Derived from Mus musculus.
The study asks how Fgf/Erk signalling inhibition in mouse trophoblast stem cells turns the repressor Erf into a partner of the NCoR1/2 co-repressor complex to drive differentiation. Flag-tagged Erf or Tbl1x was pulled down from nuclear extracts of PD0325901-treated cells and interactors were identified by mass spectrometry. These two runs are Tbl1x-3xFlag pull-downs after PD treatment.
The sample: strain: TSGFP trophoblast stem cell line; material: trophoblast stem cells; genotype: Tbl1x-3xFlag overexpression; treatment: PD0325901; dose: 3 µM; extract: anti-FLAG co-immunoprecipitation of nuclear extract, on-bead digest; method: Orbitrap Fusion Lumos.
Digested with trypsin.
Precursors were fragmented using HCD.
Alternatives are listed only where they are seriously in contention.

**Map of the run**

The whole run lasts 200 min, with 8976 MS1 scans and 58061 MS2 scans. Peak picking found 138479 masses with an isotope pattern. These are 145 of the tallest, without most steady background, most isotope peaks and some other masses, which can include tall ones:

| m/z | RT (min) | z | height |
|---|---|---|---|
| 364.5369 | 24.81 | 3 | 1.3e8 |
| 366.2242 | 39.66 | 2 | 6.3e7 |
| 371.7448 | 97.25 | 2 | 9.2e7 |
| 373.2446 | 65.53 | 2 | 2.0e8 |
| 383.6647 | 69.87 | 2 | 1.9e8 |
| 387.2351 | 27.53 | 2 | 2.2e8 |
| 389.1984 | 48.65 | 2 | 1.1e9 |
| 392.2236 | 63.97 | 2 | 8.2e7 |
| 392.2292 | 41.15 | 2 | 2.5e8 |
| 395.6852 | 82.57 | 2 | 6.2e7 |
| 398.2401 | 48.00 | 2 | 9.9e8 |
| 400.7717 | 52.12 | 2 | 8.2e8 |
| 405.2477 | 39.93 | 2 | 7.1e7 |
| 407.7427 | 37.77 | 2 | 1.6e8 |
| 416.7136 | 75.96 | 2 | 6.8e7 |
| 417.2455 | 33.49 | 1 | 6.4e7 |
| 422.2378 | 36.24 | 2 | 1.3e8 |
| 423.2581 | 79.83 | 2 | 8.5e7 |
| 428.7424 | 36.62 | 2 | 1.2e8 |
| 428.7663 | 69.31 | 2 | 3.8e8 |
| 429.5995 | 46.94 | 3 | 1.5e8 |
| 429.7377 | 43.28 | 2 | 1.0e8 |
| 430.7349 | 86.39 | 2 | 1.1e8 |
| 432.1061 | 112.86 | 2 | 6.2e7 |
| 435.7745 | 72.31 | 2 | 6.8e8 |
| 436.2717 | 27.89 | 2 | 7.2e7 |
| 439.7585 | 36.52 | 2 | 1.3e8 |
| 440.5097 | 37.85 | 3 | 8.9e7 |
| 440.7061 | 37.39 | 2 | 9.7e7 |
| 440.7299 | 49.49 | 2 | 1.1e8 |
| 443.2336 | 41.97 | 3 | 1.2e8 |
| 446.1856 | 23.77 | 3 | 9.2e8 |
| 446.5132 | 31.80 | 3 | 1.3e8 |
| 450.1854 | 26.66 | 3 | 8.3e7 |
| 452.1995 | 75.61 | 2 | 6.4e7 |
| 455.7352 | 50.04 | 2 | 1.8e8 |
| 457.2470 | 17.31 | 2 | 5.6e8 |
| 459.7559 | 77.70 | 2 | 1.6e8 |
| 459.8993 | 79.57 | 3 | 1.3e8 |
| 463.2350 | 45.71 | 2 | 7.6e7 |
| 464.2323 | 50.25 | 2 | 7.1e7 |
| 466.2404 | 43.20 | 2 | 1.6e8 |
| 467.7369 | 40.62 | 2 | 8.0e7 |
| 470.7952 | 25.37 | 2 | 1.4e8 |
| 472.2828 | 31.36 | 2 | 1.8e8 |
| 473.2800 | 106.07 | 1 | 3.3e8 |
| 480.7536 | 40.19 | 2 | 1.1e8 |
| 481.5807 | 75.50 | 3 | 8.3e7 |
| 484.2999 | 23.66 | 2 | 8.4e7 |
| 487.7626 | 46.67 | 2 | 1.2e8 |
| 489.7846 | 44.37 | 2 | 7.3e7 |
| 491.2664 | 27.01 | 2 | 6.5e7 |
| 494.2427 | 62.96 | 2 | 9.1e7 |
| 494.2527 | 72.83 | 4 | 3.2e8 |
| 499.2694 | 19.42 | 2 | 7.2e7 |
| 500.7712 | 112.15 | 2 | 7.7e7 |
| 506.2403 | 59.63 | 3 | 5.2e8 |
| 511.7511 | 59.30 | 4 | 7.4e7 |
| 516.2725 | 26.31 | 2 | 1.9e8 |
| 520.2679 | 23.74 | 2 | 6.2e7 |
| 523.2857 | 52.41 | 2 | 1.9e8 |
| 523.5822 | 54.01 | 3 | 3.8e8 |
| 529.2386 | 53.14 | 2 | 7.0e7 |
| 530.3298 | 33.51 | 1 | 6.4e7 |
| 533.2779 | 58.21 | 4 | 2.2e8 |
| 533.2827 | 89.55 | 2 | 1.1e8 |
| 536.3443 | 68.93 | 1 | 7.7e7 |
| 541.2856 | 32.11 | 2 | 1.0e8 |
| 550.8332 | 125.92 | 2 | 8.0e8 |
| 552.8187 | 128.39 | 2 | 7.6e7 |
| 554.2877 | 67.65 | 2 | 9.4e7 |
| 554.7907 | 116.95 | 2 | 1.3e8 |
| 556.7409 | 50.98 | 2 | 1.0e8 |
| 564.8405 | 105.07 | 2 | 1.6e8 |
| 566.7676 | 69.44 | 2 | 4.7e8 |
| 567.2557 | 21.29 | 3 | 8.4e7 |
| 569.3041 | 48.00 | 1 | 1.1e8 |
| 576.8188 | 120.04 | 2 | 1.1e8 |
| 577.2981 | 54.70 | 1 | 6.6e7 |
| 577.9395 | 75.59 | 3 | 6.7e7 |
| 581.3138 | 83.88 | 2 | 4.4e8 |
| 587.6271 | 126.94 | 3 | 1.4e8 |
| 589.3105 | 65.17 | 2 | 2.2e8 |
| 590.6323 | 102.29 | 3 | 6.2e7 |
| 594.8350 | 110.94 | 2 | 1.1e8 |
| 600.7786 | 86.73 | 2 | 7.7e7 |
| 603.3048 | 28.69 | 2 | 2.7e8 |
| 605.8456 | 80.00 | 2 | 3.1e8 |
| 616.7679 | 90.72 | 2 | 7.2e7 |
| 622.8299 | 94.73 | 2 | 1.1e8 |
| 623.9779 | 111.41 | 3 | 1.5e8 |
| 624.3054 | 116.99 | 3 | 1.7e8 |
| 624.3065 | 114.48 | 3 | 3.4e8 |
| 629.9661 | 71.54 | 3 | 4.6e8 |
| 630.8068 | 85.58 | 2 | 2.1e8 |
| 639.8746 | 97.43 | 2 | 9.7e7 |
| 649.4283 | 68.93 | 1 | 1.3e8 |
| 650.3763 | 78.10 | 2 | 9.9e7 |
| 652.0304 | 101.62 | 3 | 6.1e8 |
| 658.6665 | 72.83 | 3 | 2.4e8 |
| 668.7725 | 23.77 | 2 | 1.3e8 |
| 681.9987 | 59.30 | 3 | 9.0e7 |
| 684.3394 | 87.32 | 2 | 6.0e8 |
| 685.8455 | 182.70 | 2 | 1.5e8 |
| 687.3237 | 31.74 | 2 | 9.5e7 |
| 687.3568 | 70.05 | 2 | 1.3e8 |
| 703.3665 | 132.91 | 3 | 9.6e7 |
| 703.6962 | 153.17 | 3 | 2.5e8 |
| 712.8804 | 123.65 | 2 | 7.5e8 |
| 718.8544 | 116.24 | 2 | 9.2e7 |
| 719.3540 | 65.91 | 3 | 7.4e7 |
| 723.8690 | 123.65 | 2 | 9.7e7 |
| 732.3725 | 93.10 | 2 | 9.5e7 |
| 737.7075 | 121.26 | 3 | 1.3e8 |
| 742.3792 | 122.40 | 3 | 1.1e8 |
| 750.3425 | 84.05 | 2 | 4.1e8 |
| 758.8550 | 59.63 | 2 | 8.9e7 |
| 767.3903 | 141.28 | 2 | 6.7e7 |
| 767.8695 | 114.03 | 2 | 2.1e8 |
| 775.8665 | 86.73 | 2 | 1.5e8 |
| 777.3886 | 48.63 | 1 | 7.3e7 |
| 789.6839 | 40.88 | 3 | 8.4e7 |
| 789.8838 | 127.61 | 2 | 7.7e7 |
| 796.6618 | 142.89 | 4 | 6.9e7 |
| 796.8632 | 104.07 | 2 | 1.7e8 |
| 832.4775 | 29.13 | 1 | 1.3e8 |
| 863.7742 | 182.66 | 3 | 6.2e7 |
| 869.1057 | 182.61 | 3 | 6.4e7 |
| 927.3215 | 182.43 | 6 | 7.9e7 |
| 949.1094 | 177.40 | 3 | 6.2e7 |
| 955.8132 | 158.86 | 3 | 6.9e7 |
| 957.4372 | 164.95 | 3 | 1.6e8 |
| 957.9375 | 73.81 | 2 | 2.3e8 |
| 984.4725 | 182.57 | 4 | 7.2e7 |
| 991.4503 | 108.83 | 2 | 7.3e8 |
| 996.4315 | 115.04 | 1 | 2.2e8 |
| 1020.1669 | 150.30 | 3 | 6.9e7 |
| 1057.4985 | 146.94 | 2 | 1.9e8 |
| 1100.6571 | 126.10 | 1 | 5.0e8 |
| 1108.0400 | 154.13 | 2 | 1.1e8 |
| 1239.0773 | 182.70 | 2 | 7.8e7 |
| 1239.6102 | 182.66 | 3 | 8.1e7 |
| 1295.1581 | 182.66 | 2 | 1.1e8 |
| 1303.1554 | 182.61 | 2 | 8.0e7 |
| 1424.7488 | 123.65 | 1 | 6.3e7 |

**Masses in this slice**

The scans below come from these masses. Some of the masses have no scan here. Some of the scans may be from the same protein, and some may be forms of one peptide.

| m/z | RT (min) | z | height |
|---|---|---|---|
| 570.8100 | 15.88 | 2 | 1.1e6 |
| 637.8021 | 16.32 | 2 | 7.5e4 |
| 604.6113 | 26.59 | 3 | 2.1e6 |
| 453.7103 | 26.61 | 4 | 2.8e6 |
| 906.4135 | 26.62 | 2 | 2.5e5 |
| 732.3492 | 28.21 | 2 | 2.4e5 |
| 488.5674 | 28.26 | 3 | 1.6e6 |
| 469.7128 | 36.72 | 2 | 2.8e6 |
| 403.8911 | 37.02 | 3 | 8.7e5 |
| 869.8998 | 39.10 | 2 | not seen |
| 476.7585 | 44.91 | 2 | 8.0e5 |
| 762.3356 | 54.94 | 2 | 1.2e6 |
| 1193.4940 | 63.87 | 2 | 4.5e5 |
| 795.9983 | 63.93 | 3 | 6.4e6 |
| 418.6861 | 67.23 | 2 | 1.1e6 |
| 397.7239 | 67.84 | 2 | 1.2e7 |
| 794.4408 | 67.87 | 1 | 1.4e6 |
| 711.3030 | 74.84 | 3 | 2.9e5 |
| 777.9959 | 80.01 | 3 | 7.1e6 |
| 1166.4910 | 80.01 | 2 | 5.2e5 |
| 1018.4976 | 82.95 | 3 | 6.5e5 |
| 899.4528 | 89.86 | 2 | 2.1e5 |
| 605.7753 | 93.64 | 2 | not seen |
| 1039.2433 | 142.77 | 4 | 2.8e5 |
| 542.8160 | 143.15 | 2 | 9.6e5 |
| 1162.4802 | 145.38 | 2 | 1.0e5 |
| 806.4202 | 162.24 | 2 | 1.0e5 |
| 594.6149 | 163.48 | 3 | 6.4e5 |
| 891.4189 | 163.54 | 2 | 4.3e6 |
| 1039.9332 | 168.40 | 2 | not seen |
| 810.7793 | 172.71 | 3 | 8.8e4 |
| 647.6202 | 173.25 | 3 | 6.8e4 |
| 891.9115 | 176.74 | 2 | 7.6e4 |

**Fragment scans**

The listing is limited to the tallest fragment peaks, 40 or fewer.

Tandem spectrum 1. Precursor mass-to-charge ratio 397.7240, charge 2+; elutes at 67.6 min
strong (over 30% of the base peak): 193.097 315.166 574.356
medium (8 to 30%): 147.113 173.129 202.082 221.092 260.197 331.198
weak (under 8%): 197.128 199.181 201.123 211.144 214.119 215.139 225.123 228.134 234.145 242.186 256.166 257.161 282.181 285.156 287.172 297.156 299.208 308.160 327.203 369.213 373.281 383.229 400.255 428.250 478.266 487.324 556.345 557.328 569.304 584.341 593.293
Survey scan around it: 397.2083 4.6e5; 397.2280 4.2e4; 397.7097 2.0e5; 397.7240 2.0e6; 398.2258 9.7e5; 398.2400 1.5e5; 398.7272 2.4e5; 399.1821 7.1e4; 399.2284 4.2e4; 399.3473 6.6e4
Sequence: GYSNLLK
How sure: near certain, 99%
Source protein: Probable ATP-dependent RNA helicase DDX5 (Ddx5, Q61656)
Fragment matches:
147.113,y1
193.097,a2
202.082,internal SN
221.092,b2
228.134,internal NL
242.186,y2-H2O
260.197,y2
297.156,internal SNL-H2O
315.166,internal SNL
369.213,y6++
373.281,y3
428.250,internal SNLL
487.324,y4
556.345,y5-H2O
557.328,y5-NH3
574.356,y5

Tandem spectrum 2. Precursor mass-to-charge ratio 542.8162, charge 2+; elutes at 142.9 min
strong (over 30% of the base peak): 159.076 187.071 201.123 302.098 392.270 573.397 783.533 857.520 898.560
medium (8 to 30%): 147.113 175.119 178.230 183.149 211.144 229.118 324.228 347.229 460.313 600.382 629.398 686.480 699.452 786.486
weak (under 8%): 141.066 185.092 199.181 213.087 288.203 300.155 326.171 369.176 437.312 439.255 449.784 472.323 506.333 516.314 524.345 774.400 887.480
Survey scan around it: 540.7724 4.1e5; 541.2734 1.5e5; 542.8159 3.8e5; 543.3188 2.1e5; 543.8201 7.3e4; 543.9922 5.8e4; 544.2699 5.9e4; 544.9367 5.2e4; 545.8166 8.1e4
Sequence: DIPADTVLLK
How sure: long shot, 35%
Other candidates: none of these - likely, 65%
Source protein: Leucine-rich repeat-containing protein 3 (Lrrc3, P59034), if the peptide is right
Fragment matches:
147.113,y1
201.123,a2
229.118,b2
326.171,b3
573.397,y5

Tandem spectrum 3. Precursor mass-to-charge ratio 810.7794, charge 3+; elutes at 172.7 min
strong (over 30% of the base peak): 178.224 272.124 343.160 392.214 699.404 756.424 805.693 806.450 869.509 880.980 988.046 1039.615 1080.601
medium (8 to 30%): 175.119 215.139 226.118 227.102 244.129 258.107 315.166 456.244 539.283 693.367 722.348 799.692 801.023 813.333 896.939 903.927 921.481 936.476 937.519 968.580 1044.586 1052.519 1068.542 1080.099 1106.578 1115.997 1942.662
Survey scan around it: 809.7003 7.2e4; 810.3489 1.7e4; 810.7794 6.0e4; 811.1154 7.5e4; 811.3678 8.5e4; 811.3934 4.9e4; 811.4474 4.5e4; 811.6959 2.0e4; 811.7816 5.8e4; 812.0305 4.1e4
Sequence: N[Deamidated]GVALTILDQDHIAVLGPPLSASK
How sure: very likely, 85%
Other candidates: none of these - long shot, 15%
Source protein: Nucleolar protein 11 (Nol11, Q8BJW5)
Fragment matches:
215.139,internal LT
244.129,a3
272.124,b3
315.166,a4
343.160,b4
392.214,y4
456.244,b5
539.283,b6-H2O
699.404,y7
756.424,y8
869.509,y9
880.980,y17++
937.519,y18++
968.580,y10
988.046,y19++
1039.615,y11
1044.586,y20++
1080.099,y21++

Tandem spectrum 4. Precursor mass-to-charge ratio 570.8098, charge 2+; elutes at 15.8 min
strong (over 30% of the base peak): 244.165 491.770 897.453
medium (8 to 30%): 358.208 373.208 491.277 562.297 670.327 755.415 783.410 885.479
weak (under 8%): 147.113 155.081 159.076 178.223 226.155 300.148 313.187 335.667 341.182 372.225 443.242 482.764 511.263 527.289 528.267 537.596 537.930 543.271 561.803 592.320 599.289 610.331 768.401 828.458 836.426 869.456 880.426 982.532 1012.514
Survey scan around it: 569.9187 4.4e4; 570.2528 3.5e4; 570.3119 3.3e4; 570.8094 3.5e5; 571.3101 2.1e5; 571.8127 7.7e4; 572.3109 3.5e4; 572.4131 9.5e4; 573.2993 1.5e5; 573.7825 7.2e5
Sequence: REANQAINPK
How sure: near certain, 99%
Source protein: Probable ATP-dependent RNA helicase DDX5 (Ddx5, Q61656)
Fragment matches:
147.113,y1
226.155,y2-H2O
244.165,y2
300.148,b5++
313.187,internal QAI
335.667,b6++
341.182,y3-NH3
358.208,y3
561.803,parent-H2O++
562.297,parent-NH3++
599.289,b5
670.327,b6
755.415,a7
783.410,b7
869.456,a8
880.426,b8-NH3
897.453,b8

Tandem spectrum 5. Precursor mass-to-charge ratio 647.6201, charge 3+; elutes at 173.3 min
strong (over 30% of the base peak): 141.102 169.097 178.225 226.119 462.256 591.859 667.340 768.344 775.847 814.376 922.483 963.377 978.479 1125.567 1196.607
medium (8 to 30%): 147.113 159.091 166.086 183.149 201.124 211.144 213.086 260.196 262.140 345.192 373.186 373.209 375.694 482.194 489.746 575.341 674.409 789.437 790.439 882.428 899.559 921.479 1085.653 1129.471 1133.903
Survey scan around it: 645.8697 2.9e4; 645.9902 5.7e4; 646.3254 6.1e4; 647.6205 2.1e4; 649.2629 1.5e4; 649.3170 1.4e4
Sequence: SLHSELM[Oxidation]C[Methylthio]PIC[Methylthio]LDMLK
How sure: very likely, 90%
Source protein: E3 ubiquitin-protein ligase RING2 (Rnf2, Q9CQJ4) (or a close relative)
Fragment matches:
147.113,y1
201.124,b2
260.196,y2
482.194,b8++
489.746,y8++
667.340,b6
768.344,y6
814.376,b7
963.377,b8
978.479,y8

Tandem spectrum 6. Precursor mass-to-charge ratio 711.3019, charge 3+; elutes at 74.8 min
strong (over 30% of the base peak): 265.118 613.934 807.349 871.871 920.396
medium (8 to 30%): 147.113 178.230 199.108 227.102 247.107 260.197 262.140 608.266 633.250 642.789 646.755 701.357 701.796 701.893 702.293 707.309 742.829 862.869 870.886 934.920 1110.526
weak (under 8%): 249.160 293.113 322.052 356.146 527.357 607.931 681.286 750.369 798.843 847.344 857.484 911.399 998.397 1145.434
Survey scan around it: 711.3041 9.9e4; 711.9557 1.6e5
Sequence: EYPEEAEEREESTSGFDK
How sure: very likely, 90%
Source protein: Thyroid hormone receptor-associated protein 3 (Thrap3, Q569Z6)
Fragment matches:
147.113,y1
199.108,internal PE-CO
227.102,internal PE
262.140,y2
265.118,a2
293.113,b2
356.146,internal PEE
613.934,y16+++
642.789,y11++
707.309,y12++
742.829,y13++
798.843,y14-NH3++
807.349,y14++
862.869,y15-H2O++
871.871,y15++
911.399,y16-H2O++
920.396,y16++

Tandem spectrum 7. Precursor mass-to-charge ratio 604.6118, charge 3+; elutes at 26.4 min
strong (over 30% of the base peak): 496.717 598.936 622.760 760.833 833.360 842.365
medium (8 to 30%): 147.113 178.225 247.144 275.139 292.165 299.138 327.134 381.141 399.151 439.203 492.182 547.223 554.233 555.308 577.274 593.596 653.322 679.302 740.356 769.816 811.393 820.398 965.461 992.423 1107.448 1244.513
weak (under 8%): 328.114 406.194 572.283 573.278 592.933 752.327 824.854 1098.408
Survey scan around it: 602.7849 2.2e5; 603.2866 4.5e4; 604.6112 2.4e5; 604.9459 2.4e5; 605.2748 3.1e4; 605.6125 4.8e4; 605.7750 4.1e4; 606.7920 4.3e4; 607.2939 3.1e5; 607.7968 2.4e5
Sequence: KYYLHDDREGEGSDK
How sure: near certain, 99%
Source protein: Thyroid hormone receptor-associated protein 3 (Thrap3, Q569Z6)
Fragment matches:
147.113,y1
275.139,b2-NH3
292.165,b2
299.138,internal YY-CO
327.134,internal YY
406.194,y4
439.203,y8++
496.717,y9++
554.233,y10++
577.274,internal YYLH
598.936,parent-NH3+++
622.760,y11++
679.302,y12++
752.327,y13-NH3++
760.833,y13++
820.398,b6
824.854,b14-NH3++
833.360,b14++
842.365,y14++
992.423,y9
1107.448,y10
1244.513,y11

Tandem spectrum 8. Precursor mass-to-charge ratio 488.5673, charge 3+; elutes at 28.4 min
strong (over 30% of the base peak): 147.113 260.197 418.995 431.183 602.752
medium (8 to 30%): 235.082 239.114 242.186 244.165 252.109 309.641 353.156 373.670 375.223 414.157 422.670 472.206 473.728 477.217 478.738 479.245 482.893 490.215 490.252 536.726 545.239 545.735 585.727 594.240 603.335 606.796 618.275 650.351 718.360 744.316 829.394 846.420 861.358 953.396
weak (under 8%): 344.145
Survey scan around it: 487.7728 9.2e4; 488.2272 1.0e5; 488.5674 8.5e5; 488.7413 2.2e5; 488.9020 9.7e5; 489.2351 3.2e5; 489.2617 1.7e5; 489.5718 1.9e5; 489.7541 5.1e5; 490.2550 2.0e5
Sequence: NHTHQQDIDDLK
How sure: near certain, 99%
Source protein: Protein max (Max, P28574)
Fragment matches:
147.113,y1
235.082,b2-NH3
239.114,internal HT
242.186,y2-H2O
252.109,b2
260.197,y2
309.641,b5++
344.145,internal DID
353.156,b3
373.670,b6++
375.223,y3
422.670,b7-NH3++
431.183,b7++
472.206,b4-H2O
478.738,y8-H2O++
482.893,parent-NH3+++
490.215,b4
490.252,y4
536.726,b9-NH3++
545.239,b9++
545.735,b9++ isotope
594.240,b10-NH3++
602.752,b10++
603.335,y5
606.796,y10++
618.275,b5
718.360,y6
829.394,y7-NH3
846.420,y7
861.358,b7

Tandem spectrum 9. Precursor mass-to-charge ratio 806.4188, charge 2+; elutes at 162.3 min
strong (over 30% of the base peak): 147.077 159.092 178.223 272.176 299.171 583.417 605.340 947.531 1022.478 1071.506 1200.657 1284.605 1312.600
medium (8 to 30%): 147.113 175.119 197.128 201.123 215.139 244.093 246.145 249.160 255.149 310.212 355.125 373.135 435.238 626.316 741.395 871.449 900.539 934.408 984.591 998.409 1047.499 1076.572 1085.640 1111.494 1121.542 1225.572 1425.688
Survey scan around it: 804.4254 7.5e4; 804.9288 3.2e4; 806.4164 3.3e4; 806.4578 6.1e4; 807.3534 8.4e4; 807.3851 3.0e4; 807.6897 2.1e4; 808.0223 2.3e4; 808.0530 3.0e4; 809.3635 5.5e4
Sequence: LTIYVC[Methylthio]QESLQLR
How sure: very likely, 85%
Other candidates: none of these - long shot, 15%
Source protein: Alpha-globin transcription factor CP2 (Tfcp2, Q9ERA0)
Fragment matches:
175.119,y1
197.128,b2-H2O
215.139,b2
310.212,b3-H2O
1022.478,y8
1121.542,y9
1284.605,y10
Another precursor seems to contribute: WLSC[Methylthio]ETQLPVSFR, charge 2, m/z 806.39; its peaks: y5 605.340, y8 947.531, y9 1076.572, y10 1225.572, y11 1312.600, y12 1425.688

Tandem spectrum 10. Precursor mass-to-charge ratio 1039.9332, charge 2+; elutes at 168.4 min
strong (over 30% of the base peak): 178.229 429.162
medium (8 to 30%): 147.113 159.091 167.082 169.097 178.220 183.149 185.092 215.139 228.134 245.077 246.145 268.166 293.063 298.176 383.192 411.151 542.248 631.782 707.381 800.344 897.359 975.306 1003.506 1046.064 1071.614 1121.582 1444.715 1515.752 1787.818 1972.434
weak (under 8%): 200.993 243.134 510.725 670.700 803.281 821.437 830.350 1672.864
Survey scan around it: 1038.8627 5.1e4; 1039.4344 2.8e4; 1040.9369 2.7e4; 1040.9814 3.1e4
Sequence: no peptide assigned

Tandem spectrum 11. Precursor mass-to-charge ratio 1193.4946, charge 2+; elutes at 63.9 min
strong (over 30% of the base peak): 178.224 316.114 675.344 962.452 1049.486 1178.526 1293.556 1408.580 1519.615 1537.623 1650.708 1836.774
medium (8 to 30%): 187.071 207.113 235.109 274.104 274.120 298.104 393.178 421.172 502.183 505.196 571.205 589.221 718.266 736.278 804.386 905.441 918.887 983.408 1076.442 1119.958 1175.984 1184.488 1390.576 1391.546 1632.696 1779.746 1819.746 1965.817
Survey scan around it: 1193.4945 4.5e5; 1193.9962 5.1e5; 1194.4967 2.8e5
Sequence: FSGEEGEIEDDESGTENREEK
How sure: near certain, 99%
Source protein: Thyroid hormone receptor-associated protein 3 (Thrap3, Q569Z6)
Fragment matches:
187.071,internal GE
207.113,a2
235.109,b2
274.104,internal SGE
274.120,b3-H2O
298.104,internal GEE-H2O
316.114,internal GEE
393.178,a4
421.172,b4
589.221,b6-H2O
675.344,y5
718.266,b7-H2O
736.278,b7
804.386,y6
918.887,y16++
962.452,y8
983.408,y17++
1049.486,y9
1076.442,y19++
1119.958,y20++
1178.526,y10
1184.488,parent-H2O++
1293.556,y11
1390.576,y12-H2O
1391.546,y12-NH3
1408.580,y12
1519.615,y13-H2O
1537.623,y13
1632.696,y14-H2O
1650.708,y14
1779.746,y15
1819.746,y16-NH3
1836.774,y16
1965.817,y17

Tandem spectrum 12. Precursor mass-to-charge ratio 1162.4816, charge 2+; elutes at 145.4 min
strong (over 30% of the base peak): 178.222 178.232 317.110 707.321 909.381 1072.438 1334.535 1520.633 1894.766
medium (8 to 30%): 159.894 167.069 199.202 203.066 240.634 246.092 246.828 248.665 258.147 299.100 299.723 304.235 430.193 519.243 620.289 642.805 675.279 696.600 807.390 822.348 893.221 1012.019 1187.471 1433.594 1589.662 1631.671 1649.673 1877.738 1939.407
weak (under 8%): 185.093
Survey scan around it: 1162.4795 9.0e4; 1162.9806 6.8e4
Sequence: DSNINMESVFDYSDSTQDEK
How sure: near certain, 99%
Source protein: Nucleolar protein 11 (Nol11, Q8BJW5)
Fragment matches:
203.066,b2
246.092,internal NM
258.147,y2-H2O
299.100,b3-H2O
317.110,b3
430.193,b4
519.243,y4
620.289,y5
675.279,b6
707.321,y6
822.348,y7
909.381,y8
1072.438,y9
1187.471,y10
1334.535,y11
1520.633,y13
1631.671,y14-H2O
1649.673,y14
1877.738,y16-NH3
1894.766,y16

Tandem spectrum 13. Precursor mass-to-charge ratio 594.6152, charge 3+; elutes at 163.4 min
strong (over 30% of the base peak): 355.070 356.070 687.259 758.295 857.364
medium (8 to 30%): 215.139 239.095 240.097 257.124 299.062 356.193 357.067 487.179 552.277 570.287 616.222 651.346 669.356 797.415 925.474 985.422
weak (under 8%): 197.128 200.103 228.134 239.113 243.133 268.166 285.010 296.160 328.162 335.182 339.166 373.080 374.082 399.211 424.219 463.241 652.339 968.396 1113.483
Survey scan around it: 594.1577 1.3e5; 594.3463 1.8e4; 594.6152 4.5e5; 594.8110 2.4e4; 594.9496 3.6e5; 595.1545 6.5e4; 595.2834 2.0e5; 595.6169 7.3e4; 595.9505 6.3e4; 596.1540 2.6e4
Sequence: ELAQQVQQVAAEYC[Methylthio]R
How sure: near certain, 99%
Source protein: Probable ATP-dependent RNA helicase DDX5 (Ddx5, Q61656)
Fragment matches:
200.103,internal AQ
215.139,a2
228.134,internal QV
243.133,b2
257.124,internal QQ
296.160,b3-H2O
328.162,internal AQQ
356.193,internal QQV
424.219,b4-H2O
487.179,y3
552.277,b5-H2O
570.287,b5
616.222,y4
651.346,b6-H2O
669.356,b6
687.259,y5
758.295,y6
797.415,b7
857.364,y7
925.474,b8
968.396,y8-NH3
985.422,y8
1113.483,y9

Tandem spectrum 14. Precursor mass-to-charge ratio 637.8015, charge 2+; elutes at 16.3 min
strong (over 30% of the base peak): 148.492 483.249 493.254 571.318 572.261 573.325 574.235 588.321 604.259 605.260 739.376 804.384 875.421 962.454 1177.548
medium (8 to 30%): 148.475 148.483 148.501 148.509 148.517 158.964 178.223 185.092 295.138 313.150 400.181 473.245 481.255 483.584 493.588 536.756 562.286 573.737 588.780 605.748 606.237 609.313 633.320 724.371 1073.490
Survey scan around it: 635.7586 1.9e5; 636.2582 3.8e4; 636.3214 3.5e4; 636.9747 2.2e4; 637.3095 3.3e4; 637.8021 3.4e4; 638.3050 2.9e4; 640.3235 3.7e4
Sequence: PSQSAGNADVNSK
How sure: near certain, 99%
Source protein: 28S rRNA (cytosine-C(5))-methyltransferase (Nop2, Q922K7)
Fragment matches:
185.092,b2
295.138,b3-H2O
313.150,b3
400.181,b4
536.756,y11-H2O++
562.286,y5
633.320,y6
804.384,y8
875.421,y9
962.454,y10
1073.490,y11-NH3
1177.548,y12

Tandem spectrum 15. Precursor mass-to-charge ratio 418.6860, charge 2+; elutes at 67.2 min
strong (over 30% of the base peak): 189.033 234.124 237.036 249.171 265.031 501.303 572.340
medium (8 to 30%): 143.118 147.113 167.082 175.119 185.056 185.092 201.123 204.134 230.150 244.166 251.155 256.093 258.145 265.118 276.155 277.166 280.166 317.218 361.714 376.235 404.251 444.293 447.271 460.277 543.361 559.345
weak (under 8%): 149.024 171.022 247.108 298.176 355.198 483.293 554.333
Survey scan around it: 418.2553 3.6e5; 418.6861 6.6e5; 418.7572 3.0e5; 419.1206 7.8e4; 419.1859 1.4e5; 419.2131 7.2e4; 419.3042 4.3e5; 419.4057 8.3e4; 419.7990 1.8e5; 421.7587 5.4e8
Sequence: DC[Methylthio]APSLGK
How sure: near certain, 99%
Source protein: 28S rRNA (cytosine-C(5))-methyltransferase (Nop2, Q922K7)
Fragment matches:
147.113,y1
167.082,internal PS-H2O
185.092,internal PS
201.123,internal SL
204.134,y2
237.036,a2
251.155,y5++
258.145,internal SLG
265.031,b2
280.166,internal PSL-H2O
298.176,internal PSL
317.218,y3
355.198,internal PSLG
404.251,y4
483.293,y5-H2O
501.303,y5
554.333,y6-H2O
572.340,y6

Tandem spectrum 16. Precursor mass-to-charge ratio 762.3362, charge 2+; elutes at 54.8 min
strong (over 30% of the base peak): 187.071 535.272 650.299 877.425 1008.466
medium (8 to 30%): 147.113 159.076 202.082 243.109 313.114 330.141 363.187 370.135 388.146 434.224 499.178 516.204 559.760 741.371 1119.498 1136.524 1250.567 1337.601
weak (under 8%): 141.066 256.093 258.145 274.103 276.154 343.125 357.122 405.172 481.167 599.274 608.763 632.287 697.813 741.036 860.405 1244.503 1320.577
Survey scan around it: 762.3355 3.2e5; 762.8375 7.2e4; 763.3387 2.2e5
Sequence: GESNQMNLDTASEK
How sure: near certain, 99%
Source protein: E3 ubiquitin-protein ligase RING2 (Rnf2, Q9CQJ4)
Fragment matches:
147.113,y1
159.076,a2
187.071,b2
202.082,internal SN
243.109,internal NQ
256.093,b3-H2O
258.145,y2-H2O
274.103,b3
276.154,y2
330.141,internal SNQ
363.187,y3
370.135,b4-H2O
388.146,b4
434.224,y4
499.178,b5-NH3
516.204,b5
535.272,y5
559.760,y10-H2O++
632.287,y6-H2O
650.299,y6
860.405,y8-NH3
877.425,y8
1008.466,y9
1119.498,y10-NH3
1136.524,y10
1250.567,y11
1320.577,y12-NH3
1337.601,y12

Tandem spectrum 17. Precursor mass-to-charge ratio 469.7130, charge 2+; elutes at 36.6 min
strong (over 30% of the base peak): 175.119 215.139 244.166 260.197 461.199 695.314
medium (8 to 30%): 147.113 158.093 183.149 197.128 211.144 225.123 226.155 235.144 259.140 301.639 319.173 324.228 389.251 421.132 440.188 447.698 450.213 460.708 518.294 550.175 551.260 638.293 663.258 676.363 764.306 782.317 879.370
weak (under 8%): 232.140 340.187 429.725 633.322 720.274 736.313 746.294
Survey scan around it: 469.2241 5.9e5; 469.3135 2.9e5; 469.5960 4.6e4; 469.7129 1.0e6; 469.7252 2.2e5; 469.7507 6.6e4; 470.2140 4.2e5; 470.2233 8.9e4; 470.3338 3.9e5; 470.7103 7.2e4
Sequence: RC[Methylthio]DELTR
How sure: near certain, 99%
Source protein: Probable ATP-dependent RNA helicase DDX5 (Ddx5, Q61656)
Fragment matches:
158.093,y1-NH3
175.119,y1
259.140,y2-NH3
389.251,y3
421.132,b3
460.708,parent-H2O++
461.199,parent-NH3++
518.294,y4
550.175,b4
633.322,y5
663.258,b5
736.313,a6
746.294,b6-H2O
764.306,b6
782.317,y6

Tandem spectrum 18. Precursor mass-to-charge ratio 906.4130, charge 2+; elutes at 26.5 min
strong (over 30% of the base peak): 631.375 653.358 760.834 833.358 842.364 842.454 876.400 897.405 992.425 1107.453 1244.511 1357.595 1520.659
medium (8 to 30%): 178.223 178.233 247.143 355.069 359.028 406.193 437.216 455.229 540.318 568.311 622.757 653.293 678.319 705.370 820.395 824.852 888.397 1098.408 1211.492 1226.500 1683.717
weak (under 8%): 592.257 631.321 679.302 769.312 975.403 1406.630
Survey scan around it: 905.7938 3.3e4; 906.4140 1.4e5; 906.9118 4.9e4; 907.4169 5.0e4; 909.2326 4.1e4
The same neutral mass as scan 7, at another charge and at about the same time. Recurring here: that scan's y4, y9, y10, y11, y11++, y12++, y13++ and y14++.
Sequence: KYYLHDDREGEGSDK
How sure: near certain, 99%
Source protein: Thyroid hormone receptor-associated protein 3 (Thrap3, Q569Z6)
Fragment matches:
406.193,y4
437.216,b3-H2O
455.229,b3
540.318,a4
568.311,b4
592.257,y6
622.757,y11++
679.302,y12++
705.370,b5
760.834,y13++
820.395,b6
824.852,b14-NH3++
833.358,b14++
842.364,y14++
897.405,parent-H2O++
975.403,y9-NH3
992.425,y9
1107.453,y10
1226.500,y11-H2O
1244.511,y11
1357.595,y12
1406.630,b11
1520.659,y13
1683.717,y14

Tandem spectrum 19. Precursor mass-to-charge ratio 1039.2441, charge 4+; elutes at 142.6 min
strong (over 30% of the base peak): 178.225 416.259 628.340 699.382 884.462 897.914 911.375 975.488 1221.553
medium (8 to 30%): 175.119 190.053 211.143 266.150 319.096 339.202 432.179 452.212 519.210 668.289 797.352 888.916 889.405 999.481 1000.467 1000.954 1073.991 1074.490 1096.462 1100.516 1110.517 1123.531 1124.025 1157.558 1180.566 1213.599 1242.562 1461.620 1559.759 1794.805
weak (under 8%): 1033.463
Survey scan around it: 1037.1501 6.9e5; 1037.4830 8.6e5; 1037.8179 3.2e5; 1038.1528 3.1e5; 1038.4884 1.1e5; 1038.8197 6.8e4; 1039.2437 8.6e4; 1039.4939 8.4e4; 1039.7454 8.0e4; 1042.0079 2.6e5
Sequence: KDDKAEGDLQINVEDEEAFVLPPAGETDQDGQAPDLQR isolated at M+1
How sure: very likely, 85%
Other candidates: none of these - long shot, 15%
Source protein: 28S rRNA (cytosine-C(5))-methyltransferase (Nop2, Q922K7)
Fragment matches:
175.119,y1
211.143,internal LP
266.150,y4++
416.259,y3
452.212,internal PPAGE
628.340,y5
699.382,y6
884.462,y8
888.916,y17-H2O++
889.405,y17-NH3++
897.914,y17++
999.481,y9
1000.467,b18++
1073.991,b19++
1074.490,b19++ isotope
1100.516,b10
1110.517,y10-NH3
1123.531,b20++
1124.025,b20++ isotope
1213.599,b11
1242.562,y11
1794.805,y17

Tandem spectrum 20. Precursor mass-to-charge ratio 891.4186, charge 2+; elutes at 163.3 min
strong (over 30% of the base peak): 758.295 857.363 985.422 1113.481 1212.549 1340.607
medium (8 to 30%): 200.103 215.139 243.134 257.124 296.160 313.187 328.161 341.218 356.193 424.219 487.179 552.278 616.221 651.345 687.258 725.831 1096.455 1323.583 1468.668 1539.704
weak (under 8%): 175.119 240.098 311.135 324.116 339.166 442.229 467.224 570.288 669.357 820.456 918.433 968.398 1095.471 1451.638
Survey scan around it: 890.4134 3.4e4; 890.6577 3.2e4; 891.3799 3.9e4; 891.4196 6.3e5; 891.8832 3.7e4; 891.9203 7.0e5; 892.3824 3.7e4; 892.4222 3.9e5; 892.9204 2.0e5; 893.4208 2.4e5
The same neutral mass as scan 13, in a different charge state and at about the same time. Recurring here: scan 13's b6, y3, y4, y5, y6, y7, y8 and y9.
Sequence: ELAQQVQQVAAEYC[Methylthio]R
How sure: near certain, 99%
Source protein: Probable ATP-dependent RNA helicase DDX5 (Ddx5, Q61656)
Fragment matches:
175.119,y1
200.103,internal AQ
215.139,a2
243.134,b2
257.124,internal QQ
296.160,b3-H2O
313.187,internal LAQ
324.116,y2
328.161,internal AQQ
356.193,internal QQV
424.219,b4-H2O
442.229,b4
487.179,y3
552.278,b5-H2O
570.288,b5
616.221,y4
651.345,b6-H2O
669.357,b6
687.258,y5
725.831,y12-H2O++
758.295,y6
857.363,y7
968.398,y8-NH3
985.422,y8
1095.471,y9-H2O
1096.455,y9-NH3
1113.481,y9
1212.549,y10
1323.583,y11-NH3
1340.607,y11
1451.638,y12-NH3
1468.668,y12
1539.704,y13

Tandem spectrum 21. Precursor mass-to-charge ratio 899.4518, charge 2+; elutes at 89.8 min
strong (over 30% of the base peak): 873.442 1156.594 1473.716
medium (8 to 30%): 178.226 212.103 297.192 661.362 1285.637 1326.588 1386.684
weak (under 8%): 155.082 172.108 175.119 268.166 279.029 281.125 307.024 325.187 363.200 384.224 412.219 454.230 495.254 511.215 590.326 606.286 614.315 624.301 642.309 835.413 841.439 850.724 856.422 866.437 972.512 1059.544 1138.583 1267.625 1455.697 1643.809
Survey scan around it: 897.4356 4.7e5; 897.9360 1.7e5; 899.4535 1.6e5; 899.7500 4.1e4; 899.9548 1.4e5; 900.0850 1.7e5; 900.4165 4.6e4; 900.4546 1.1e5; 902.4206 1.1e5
Sequence: GPGLSTEPSVPDAQVSTR
How sure: near certain, 99%
Source protein: 28S rRNA (cytosine-C(5))-methyltransferase (Nop2, Q922K7)
Fragment matches:
155.082,b2
175.119,y1
212.103,b3
268.166,internal PGL
297.192,a4
325.187,b4
363.200,y3
384.224,a5
412.219,b5
495.254,b6-H2O
590.326,y5
614.315,a7
624.301,b7-H2O
642.309,b7
661.362,y6
856.422,y8-NH3
873.442,y8
972.512,y9
1059.544,y10
1138.583,y11-H2O
1156.594,y11
1267.625,y12-H2O
1285.637,y12
1386.684,y13
1455.697,y14-H2O
1473.716,y14
1643.809,y16

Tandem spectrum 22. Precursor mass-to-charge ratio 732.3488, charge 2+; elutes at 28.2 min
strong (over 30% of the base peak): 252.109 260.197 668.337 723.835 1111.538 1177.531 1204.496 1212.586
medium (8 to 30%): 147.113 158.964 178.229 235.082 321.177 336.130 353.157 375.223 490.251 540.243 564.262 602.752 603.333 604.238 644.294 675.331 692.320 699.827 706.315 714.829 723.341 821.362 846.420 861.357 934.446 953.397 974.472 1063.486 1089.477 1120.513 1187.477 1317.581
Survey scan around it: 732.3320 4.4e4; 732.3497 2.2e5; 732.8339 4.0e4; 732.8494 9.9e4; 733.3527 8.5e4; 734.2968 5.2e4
Same neutral mass as scan 8, at another charge and at about the same time. The peaks in common include scan 8's b7, b10++, y1, y2, y3, y4, y5 and y7.
Sequence: NHTHQQDIDDLK
How sure: near certain, 99%
Source protein: Protein max (Max, P28574)
Fragment matches:
147.113,y1
235.082,b2-NH3
252.109,b2
260.197,y2
336.130,b3-NH3
353.157,b3
375.223,y3
490.251,y4
602.752,b10++
603.333,y5
675.331,y11++
723.341,parent-H2O++
723.835,parent-NH3++
846.420,y7
861.357,b7
974.472,y8
1089.477,b9
1111.538,y9
1187.477,b10-NH3
1204.496,b10
1212.586,y10
1317.581,b11
Another precursor seems to contribute: ASQGGELEQNESSK, charge 2, m/z 732.33; its peaks: y3 321.177, y5 564.262, y6 692.320, y7 821.362, y8 934.446, y9 1063.486, y10 1120.513, y11 1177.531

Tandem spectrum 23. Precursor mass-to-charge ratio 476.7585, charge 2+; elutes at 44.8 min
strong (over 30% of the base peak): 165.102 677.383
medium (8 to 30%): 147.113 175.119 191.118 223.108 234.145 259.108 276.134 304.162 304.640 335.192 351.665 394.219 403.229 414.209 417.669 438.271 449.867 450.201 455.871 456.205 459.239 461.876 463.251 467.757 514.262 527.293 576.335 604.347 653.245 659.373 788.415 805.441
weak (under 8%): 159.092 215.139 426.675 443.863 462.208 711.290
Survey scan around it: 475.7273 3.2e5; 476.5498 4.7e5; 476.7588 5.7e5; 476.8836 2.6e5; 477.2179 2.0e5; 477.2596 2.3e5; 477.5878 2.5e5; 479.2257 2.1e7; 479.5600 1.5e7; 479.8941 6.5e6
Sequence: FQTLQTSK
How sure: near certain, 99%
Source protein: Nucleolar protein 11 (Nol11, Q8BJW5)
Fragment matches:
147.113,y1
215.139,internal TL
234.145,y2
259.108,b2-NH3
276.134,b2
335.192,y3
394.219,y7-H2O++
463.251,y4
467.757,parent-H2O++
576.335,y5
659.373,y6-H2O
677.383,y6
788.415,y7-NH3
805.441,y7

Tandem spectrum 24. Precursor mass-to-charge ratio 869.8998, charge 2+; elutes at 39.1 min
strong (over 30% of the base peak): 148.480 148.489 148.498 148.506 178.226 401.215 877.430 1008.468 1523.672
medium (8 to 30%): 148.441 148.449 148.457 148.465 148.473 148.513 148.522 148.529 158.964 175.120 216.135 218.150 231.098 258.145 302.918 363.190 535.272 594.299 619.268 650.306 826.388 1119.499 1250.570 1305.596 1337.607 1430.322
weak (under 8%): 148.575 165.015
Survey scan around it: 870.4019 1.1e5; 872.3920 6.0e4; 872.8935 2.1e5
Against scan 16, the neutral mass is about 215.13 Da heavier. Shared peaks include scan 16's y3, y5, y6, y8, y9, y11 and y12.
Sequence: SKGESNQMNLDTASEK
How sure: near certain, 99%
Source protein: E3 ubiquitin-protein ligase RING2 (Rnf2, Q9CQJ4)
Fragment matches:
216.135,b2
258.145,y2-H2O
363.190,y3
535.272,y5
650.306,y6
826.388,y15++
877.430,y8
1008.468,y9
1119.499,y10-NH3
1250.570,y11
1305.596,b12
1337.607,y12
1523.672,y14

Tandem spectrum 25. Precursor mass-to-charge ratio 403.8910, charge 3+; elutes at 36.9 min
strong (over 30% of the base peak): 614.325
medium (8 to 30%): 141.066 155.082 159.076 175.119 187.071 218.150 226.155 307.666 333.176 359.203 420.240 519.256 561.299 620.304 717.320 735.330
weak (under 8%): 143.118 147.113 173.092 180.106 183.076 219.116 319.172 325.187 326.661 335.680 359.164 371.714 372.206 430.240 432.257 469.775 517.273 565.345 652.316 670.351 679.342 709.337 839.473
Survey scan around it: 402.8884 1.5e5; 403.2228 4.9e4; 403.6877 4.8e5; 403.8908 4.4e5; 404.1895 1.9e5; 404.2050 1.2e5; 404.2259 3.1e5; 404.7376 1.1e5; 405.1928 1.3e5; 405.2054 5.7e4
Sequence: EAAVPKPSAPSR
How sure: near certain, 99%
Source protein: 28S rRNA (cytosine-C(5))-methyltransferase (Nop2, Q922K7)
Fragment matches:
141.066,internal SA-H2O
159.076,internal SA
173.092,a2
175.119,y1
180.106,y3++
183.076,b2-H2O
226.155,internal PK
307.666,y6++
359.203,y3
371.714,y7++
420.240,y8++
430.240,y4
469.775,y9++
517.273,y5
614.325,y6
839.473,y8

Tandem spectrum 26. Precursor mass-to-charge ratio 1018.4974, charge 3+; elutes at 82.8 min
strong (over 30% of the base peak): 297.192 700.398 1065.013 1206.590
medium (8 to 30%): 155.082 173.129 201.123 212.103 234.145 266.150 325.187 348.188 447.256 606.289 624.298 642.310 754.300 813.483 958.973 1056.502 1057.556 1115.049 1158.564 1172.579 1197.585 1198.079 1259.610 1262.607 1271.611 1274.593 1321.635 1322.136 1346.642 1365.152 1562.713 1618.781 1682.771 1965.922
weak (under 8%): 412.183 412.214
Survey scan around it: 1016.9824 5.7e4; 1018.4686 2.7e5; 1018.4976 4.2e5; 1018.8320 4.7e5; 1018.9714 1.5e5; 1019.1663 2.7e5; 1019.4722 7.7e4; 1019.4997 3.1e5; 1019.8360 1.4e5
Against scan 21, this peptide measures about 1255.58 Da heavier. Shared peaks include that scan's b2, b3, b4, b5 and b7. Moved by the same mass: that scan's y3 to 1618.781 (y16 here).
Sequence: GPGLSTEPSVPDAQVSTRPSQSAGNADVNSK
How sure: very likely, 90%
Source protein: 28S rRNA (cytosine-C(5))-methyltransferase (Nop2, Q922K7)
Fragment matches:
155.082,b2
173.129,internal LS-CO
201.123,internal LS
212.103,b3
234.145,y2
297.192,a4
325.187,b4
348.188,y3
412.183,internal PDAQ
412.214,b5
447.256,y4
624.298,b7-H2O
642.310,b7
958.973,y19++
1056.502,y21-NH3++
1065.013,y21++
1197.585,y24-H2O++
1198.079,y24-NH3++
1206.590,y24++
1262.607,y25-NH3++
1274.593,y13
1321.635,y26++
1322.136,y26++ isotope
1365.152,y27++
1618.781,y16

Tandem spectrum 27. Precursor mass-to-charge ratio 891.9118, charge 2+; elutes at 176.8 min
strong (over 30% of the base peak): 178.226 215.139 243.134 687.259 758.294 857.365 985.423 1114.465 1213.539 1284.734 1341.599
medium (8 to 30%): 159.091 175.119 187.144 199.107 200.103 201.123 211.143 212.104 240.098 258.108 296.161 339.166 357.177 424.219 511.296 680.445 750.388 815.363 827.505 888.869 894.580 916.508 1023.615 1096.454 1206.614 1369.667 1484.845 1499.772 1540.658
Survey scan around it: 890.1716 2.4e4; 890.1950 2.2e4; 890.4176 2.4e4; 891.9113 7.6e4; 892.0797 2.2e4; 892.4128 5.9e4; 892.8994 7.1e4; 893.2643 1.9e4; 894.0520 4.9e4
Relative to scan 13, the neutral mass is about 0.99 Da heavier. The peaks in common include scan 13's b2, y5, y6, y7 and y8. Shifted by that mass: that scan's y9 to 1114.465.
Sequence: ELAQQVQ[Deamidated]QVAAEYC[Methylthio]R
How sure: near certain, 99%
Source protein: Probable ATP-dependent RNA helicase DDX5 (Ddx5, Q61656)
Fragment matches:
175.119,y1
200.103,internal AQ
215.139,a2
243.134,b2
258.108,internal Q[Deamidated]Q
296.161,b3-H2O
357.177,internal QVQ[Deamidated]
424.219,b4-H2O
687.259,y5
758.294,y6
857.365,y7
985.423,y8
1096.454,y9-H2O
1114.465,y9
1213.539,y10
1341.599,y11

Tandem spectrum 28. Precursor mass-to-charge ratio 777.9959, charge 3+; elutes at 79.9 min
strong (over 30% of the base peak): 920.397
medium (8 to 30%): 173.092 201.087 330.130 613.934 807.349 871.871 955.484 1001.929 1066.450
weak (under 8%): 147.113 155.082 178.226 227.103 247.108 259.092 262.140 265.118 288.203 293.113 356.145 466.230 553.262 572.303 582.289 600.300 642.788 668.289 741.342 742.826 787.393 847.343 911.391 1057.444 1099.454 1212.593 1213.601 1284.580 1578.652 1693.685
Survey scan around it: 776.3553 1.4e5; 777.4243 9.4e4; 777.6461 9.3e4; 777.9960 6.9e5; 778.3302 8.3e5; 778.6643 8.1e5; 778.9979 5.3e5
Relative to scan 6, the neutral mass is about 200.08 Da heavier. Recurring here: that scan's y1, y2, y11++, y13++, y14++, y15++ and y16++.
Sequence: AEEYPEEAEEREESTSGFDK
How sure: near certain, 99%
Source protein: Thyroid hormone receptor-associated protein 3 (Thrap3, Q569Z6)
Fragment matches:
147.113,y1
173.092,a2
201.087,b2
227.103,internal PE
259.092,internal EE
262.140,y2
265.118,internal EY-CO
293.113,internal EY
330.130,b3
356.145,internal PEE
466.230,y4
553.262,y5
642.788,y11++
668.289,y17+++
741.342,y7
742.826,y13++
807.349,y14++
871.871,y15++
911.391,y16-H2O++
920.397,y16++
1001.929,y17++
1057.444,y18-H2O++
1066.450,y18++
1284.580,y11

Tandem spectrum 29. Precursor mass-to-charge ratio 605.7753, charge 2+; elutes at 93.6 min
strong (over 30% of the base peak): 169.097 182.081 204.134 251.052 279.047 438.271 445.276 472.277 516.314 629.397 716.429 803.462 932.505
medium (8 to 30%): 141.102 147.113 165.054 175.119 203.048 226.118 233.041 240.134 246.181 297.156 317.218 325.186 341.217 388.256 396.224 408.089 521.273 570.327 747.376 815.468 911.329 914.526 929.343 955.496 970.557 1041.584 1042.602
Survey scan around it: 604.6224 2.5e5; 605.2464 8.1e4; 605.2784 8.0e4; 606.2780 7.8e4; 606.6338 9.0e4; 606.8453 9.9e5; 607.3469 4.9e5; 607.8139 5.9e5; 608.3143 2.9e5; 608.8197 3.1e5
Sequence: C[Methylthio]EESSLAGALGK
How sure: near certain, 99%
Source protein: Nucleolar protein 11 (Nol11, Q8BJW5)
Fragment matches:
147.113,y1
204.134,y2
251.052,a2
279.047,b2
317.218,y3
388.256,y4
408.089,b3
445.276,y5
516.314,y6
629.397,y7
716.429,y8
803.462,y9
932.505,y10

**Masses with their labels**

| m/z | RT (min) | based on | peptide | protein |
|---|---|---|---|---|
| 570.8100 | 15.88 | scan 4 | REANQAINPK | Ddx5 |
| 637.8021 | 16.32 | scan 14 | PSQSAGNADVNSK | Nop2 |
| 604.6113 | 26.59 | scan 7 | KYYLHDDREGEGSDK | Thrap3 |
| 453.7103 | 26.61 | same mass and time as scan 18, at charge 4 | KYYLHDDREGEGSDK | Thrap3 |
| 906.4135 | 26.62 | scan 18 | KYYLHDDREGEGSDK | Thrap3 |
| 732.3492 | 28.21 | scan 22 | NHTHQQDIDDLK | Max |
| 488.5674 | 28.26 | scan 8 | NHTHQQDIDDLK | Max |
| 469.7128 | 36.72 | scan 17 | RC[Methylthio]DELTR | Ddx5 |
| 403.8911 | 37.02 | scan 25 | EAAVPKPSAPSR | Nop2 |
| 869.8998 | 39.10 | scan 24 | SKGESNQMNLDTASEK | Rnf2 |
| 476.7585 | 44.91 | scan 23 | FQTLQTSK | Nol11 |
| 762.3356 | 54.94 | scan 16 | GESNQMNLDTASEK | Rnf2 |
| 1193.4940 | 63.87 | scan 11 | FSGEEGEIEDDESGTENREEK | Thrap3 |
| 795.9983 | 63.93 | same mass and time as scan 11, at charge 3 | FSGEEGEIEDDESGTENREEK | Thrap3 |
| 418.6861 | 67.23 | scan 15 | DC[Methylthio]APSLGK | Nop2 |
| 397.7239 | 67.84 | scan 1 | GYSNLLK | Ddx5 |
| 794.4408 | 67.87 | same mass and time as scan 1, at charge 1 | GYSNLLK | Ddx5 |
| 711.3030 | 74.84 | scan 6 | EYPEEAEEREESTSGFDK | Thrap3 |
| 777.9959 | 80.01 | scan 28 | AEEYPEEAEEREESTSGFDK | Thrap3 |
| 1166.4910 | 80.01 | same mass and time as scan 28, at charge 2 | AEEYPEEAEEREESTSGFDK | Thrap3 |
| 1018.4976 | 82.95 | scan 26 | GPGLSTEPSVPDAQVSTRPSQSAGNADVNSK | Nop2 |
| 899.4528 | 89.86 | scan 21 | GPGLSTEPSVPDAQVSTR | Nop2 |
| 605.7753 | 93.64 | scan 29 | C[Methylthio]EESSLAGALGK | Nol11 |
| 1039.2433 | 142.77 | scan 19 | KDDKAEGDLQINVEDEEAFVLPPAGETDQDGQAPDLQR isolated at M+1 | Nop2 |
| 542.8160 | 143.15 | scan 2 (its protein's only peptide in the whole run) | DIPADTVLLK (only a guess) | Lrrc3, if the peptide is right (rests on one peptide) |
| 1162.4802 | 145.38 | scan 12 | DSNINMESVFDYSDSTQDEK | Nol11 |
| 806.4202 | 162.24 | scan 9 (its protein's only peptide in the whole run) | LTIYVC[Methylthio]QESLQLR | Tfcp2 (rests on one peptide) |
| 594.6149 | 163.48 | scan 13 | ELAQQVQQVAAEYC[Methylthio]R | Ddx5 |
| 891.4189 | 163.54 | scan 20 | ELAQQVQQVAAEYC[Methylthio]R | Ddx5 |
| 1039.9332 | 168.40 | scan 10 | unlabelled | - |
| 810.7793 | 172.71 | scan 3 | N[Deamidated]GVALTILDQDHIAVLGPPLSASK | Nol11 |
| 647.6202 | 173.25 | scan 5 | SLHSELM[Oxidation]C[Methylthio]PIC[Methylthio]LDMLK | Rnf2 (or a close relative) |
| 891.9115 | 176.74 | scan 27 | ELAQQVQ[Deamidated]QVAAEYC[Methylthio]R | Ddx5 |

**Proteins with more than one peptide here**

- Scans 1, 4, 13, 17, 20 and 27: 4 peptides of Probable ATP-dependent RNA helicase DDX5 (Ddx5, Q61656). These scans cover residues 178-192, 353-359, 461-470 and 517-523 of its 614 residues.
- Scans 3, 12, 23 and 29: 4 peptides of Nucleolar protein 11 (Nol11, Q8BJW5). These scans cover residues 261-284, 294-301, 333-344 and 516-535 of its 723 residues.
- Scans 5, 16 and 24: 3 peptides of E3 ubiquitin-protein ligase RING2 (Rnf2, Q9CQJ4). These scans cover residues 44-59 and 274-289 of its 336 residues. 1 of the peptides could also come from a close relative.
- Scans 6, 7, 11, 18 and 28: 4 peptides of Thyroid hormone receptor-associated protein 3 (Thrap3, Q569Z6). These scans cover residues 789-808, 875-889 and 923-943 of its 951 residues.
- Scans 14, 15, 19, 21, 25 and 26: 6 peptides of 28S rRNA (cytosine-C(5))-methyltransferase (Nop2, Q922K7). These scans cover residues 186-223, 641-671, 690-701 and 723-730 of its 793 residues.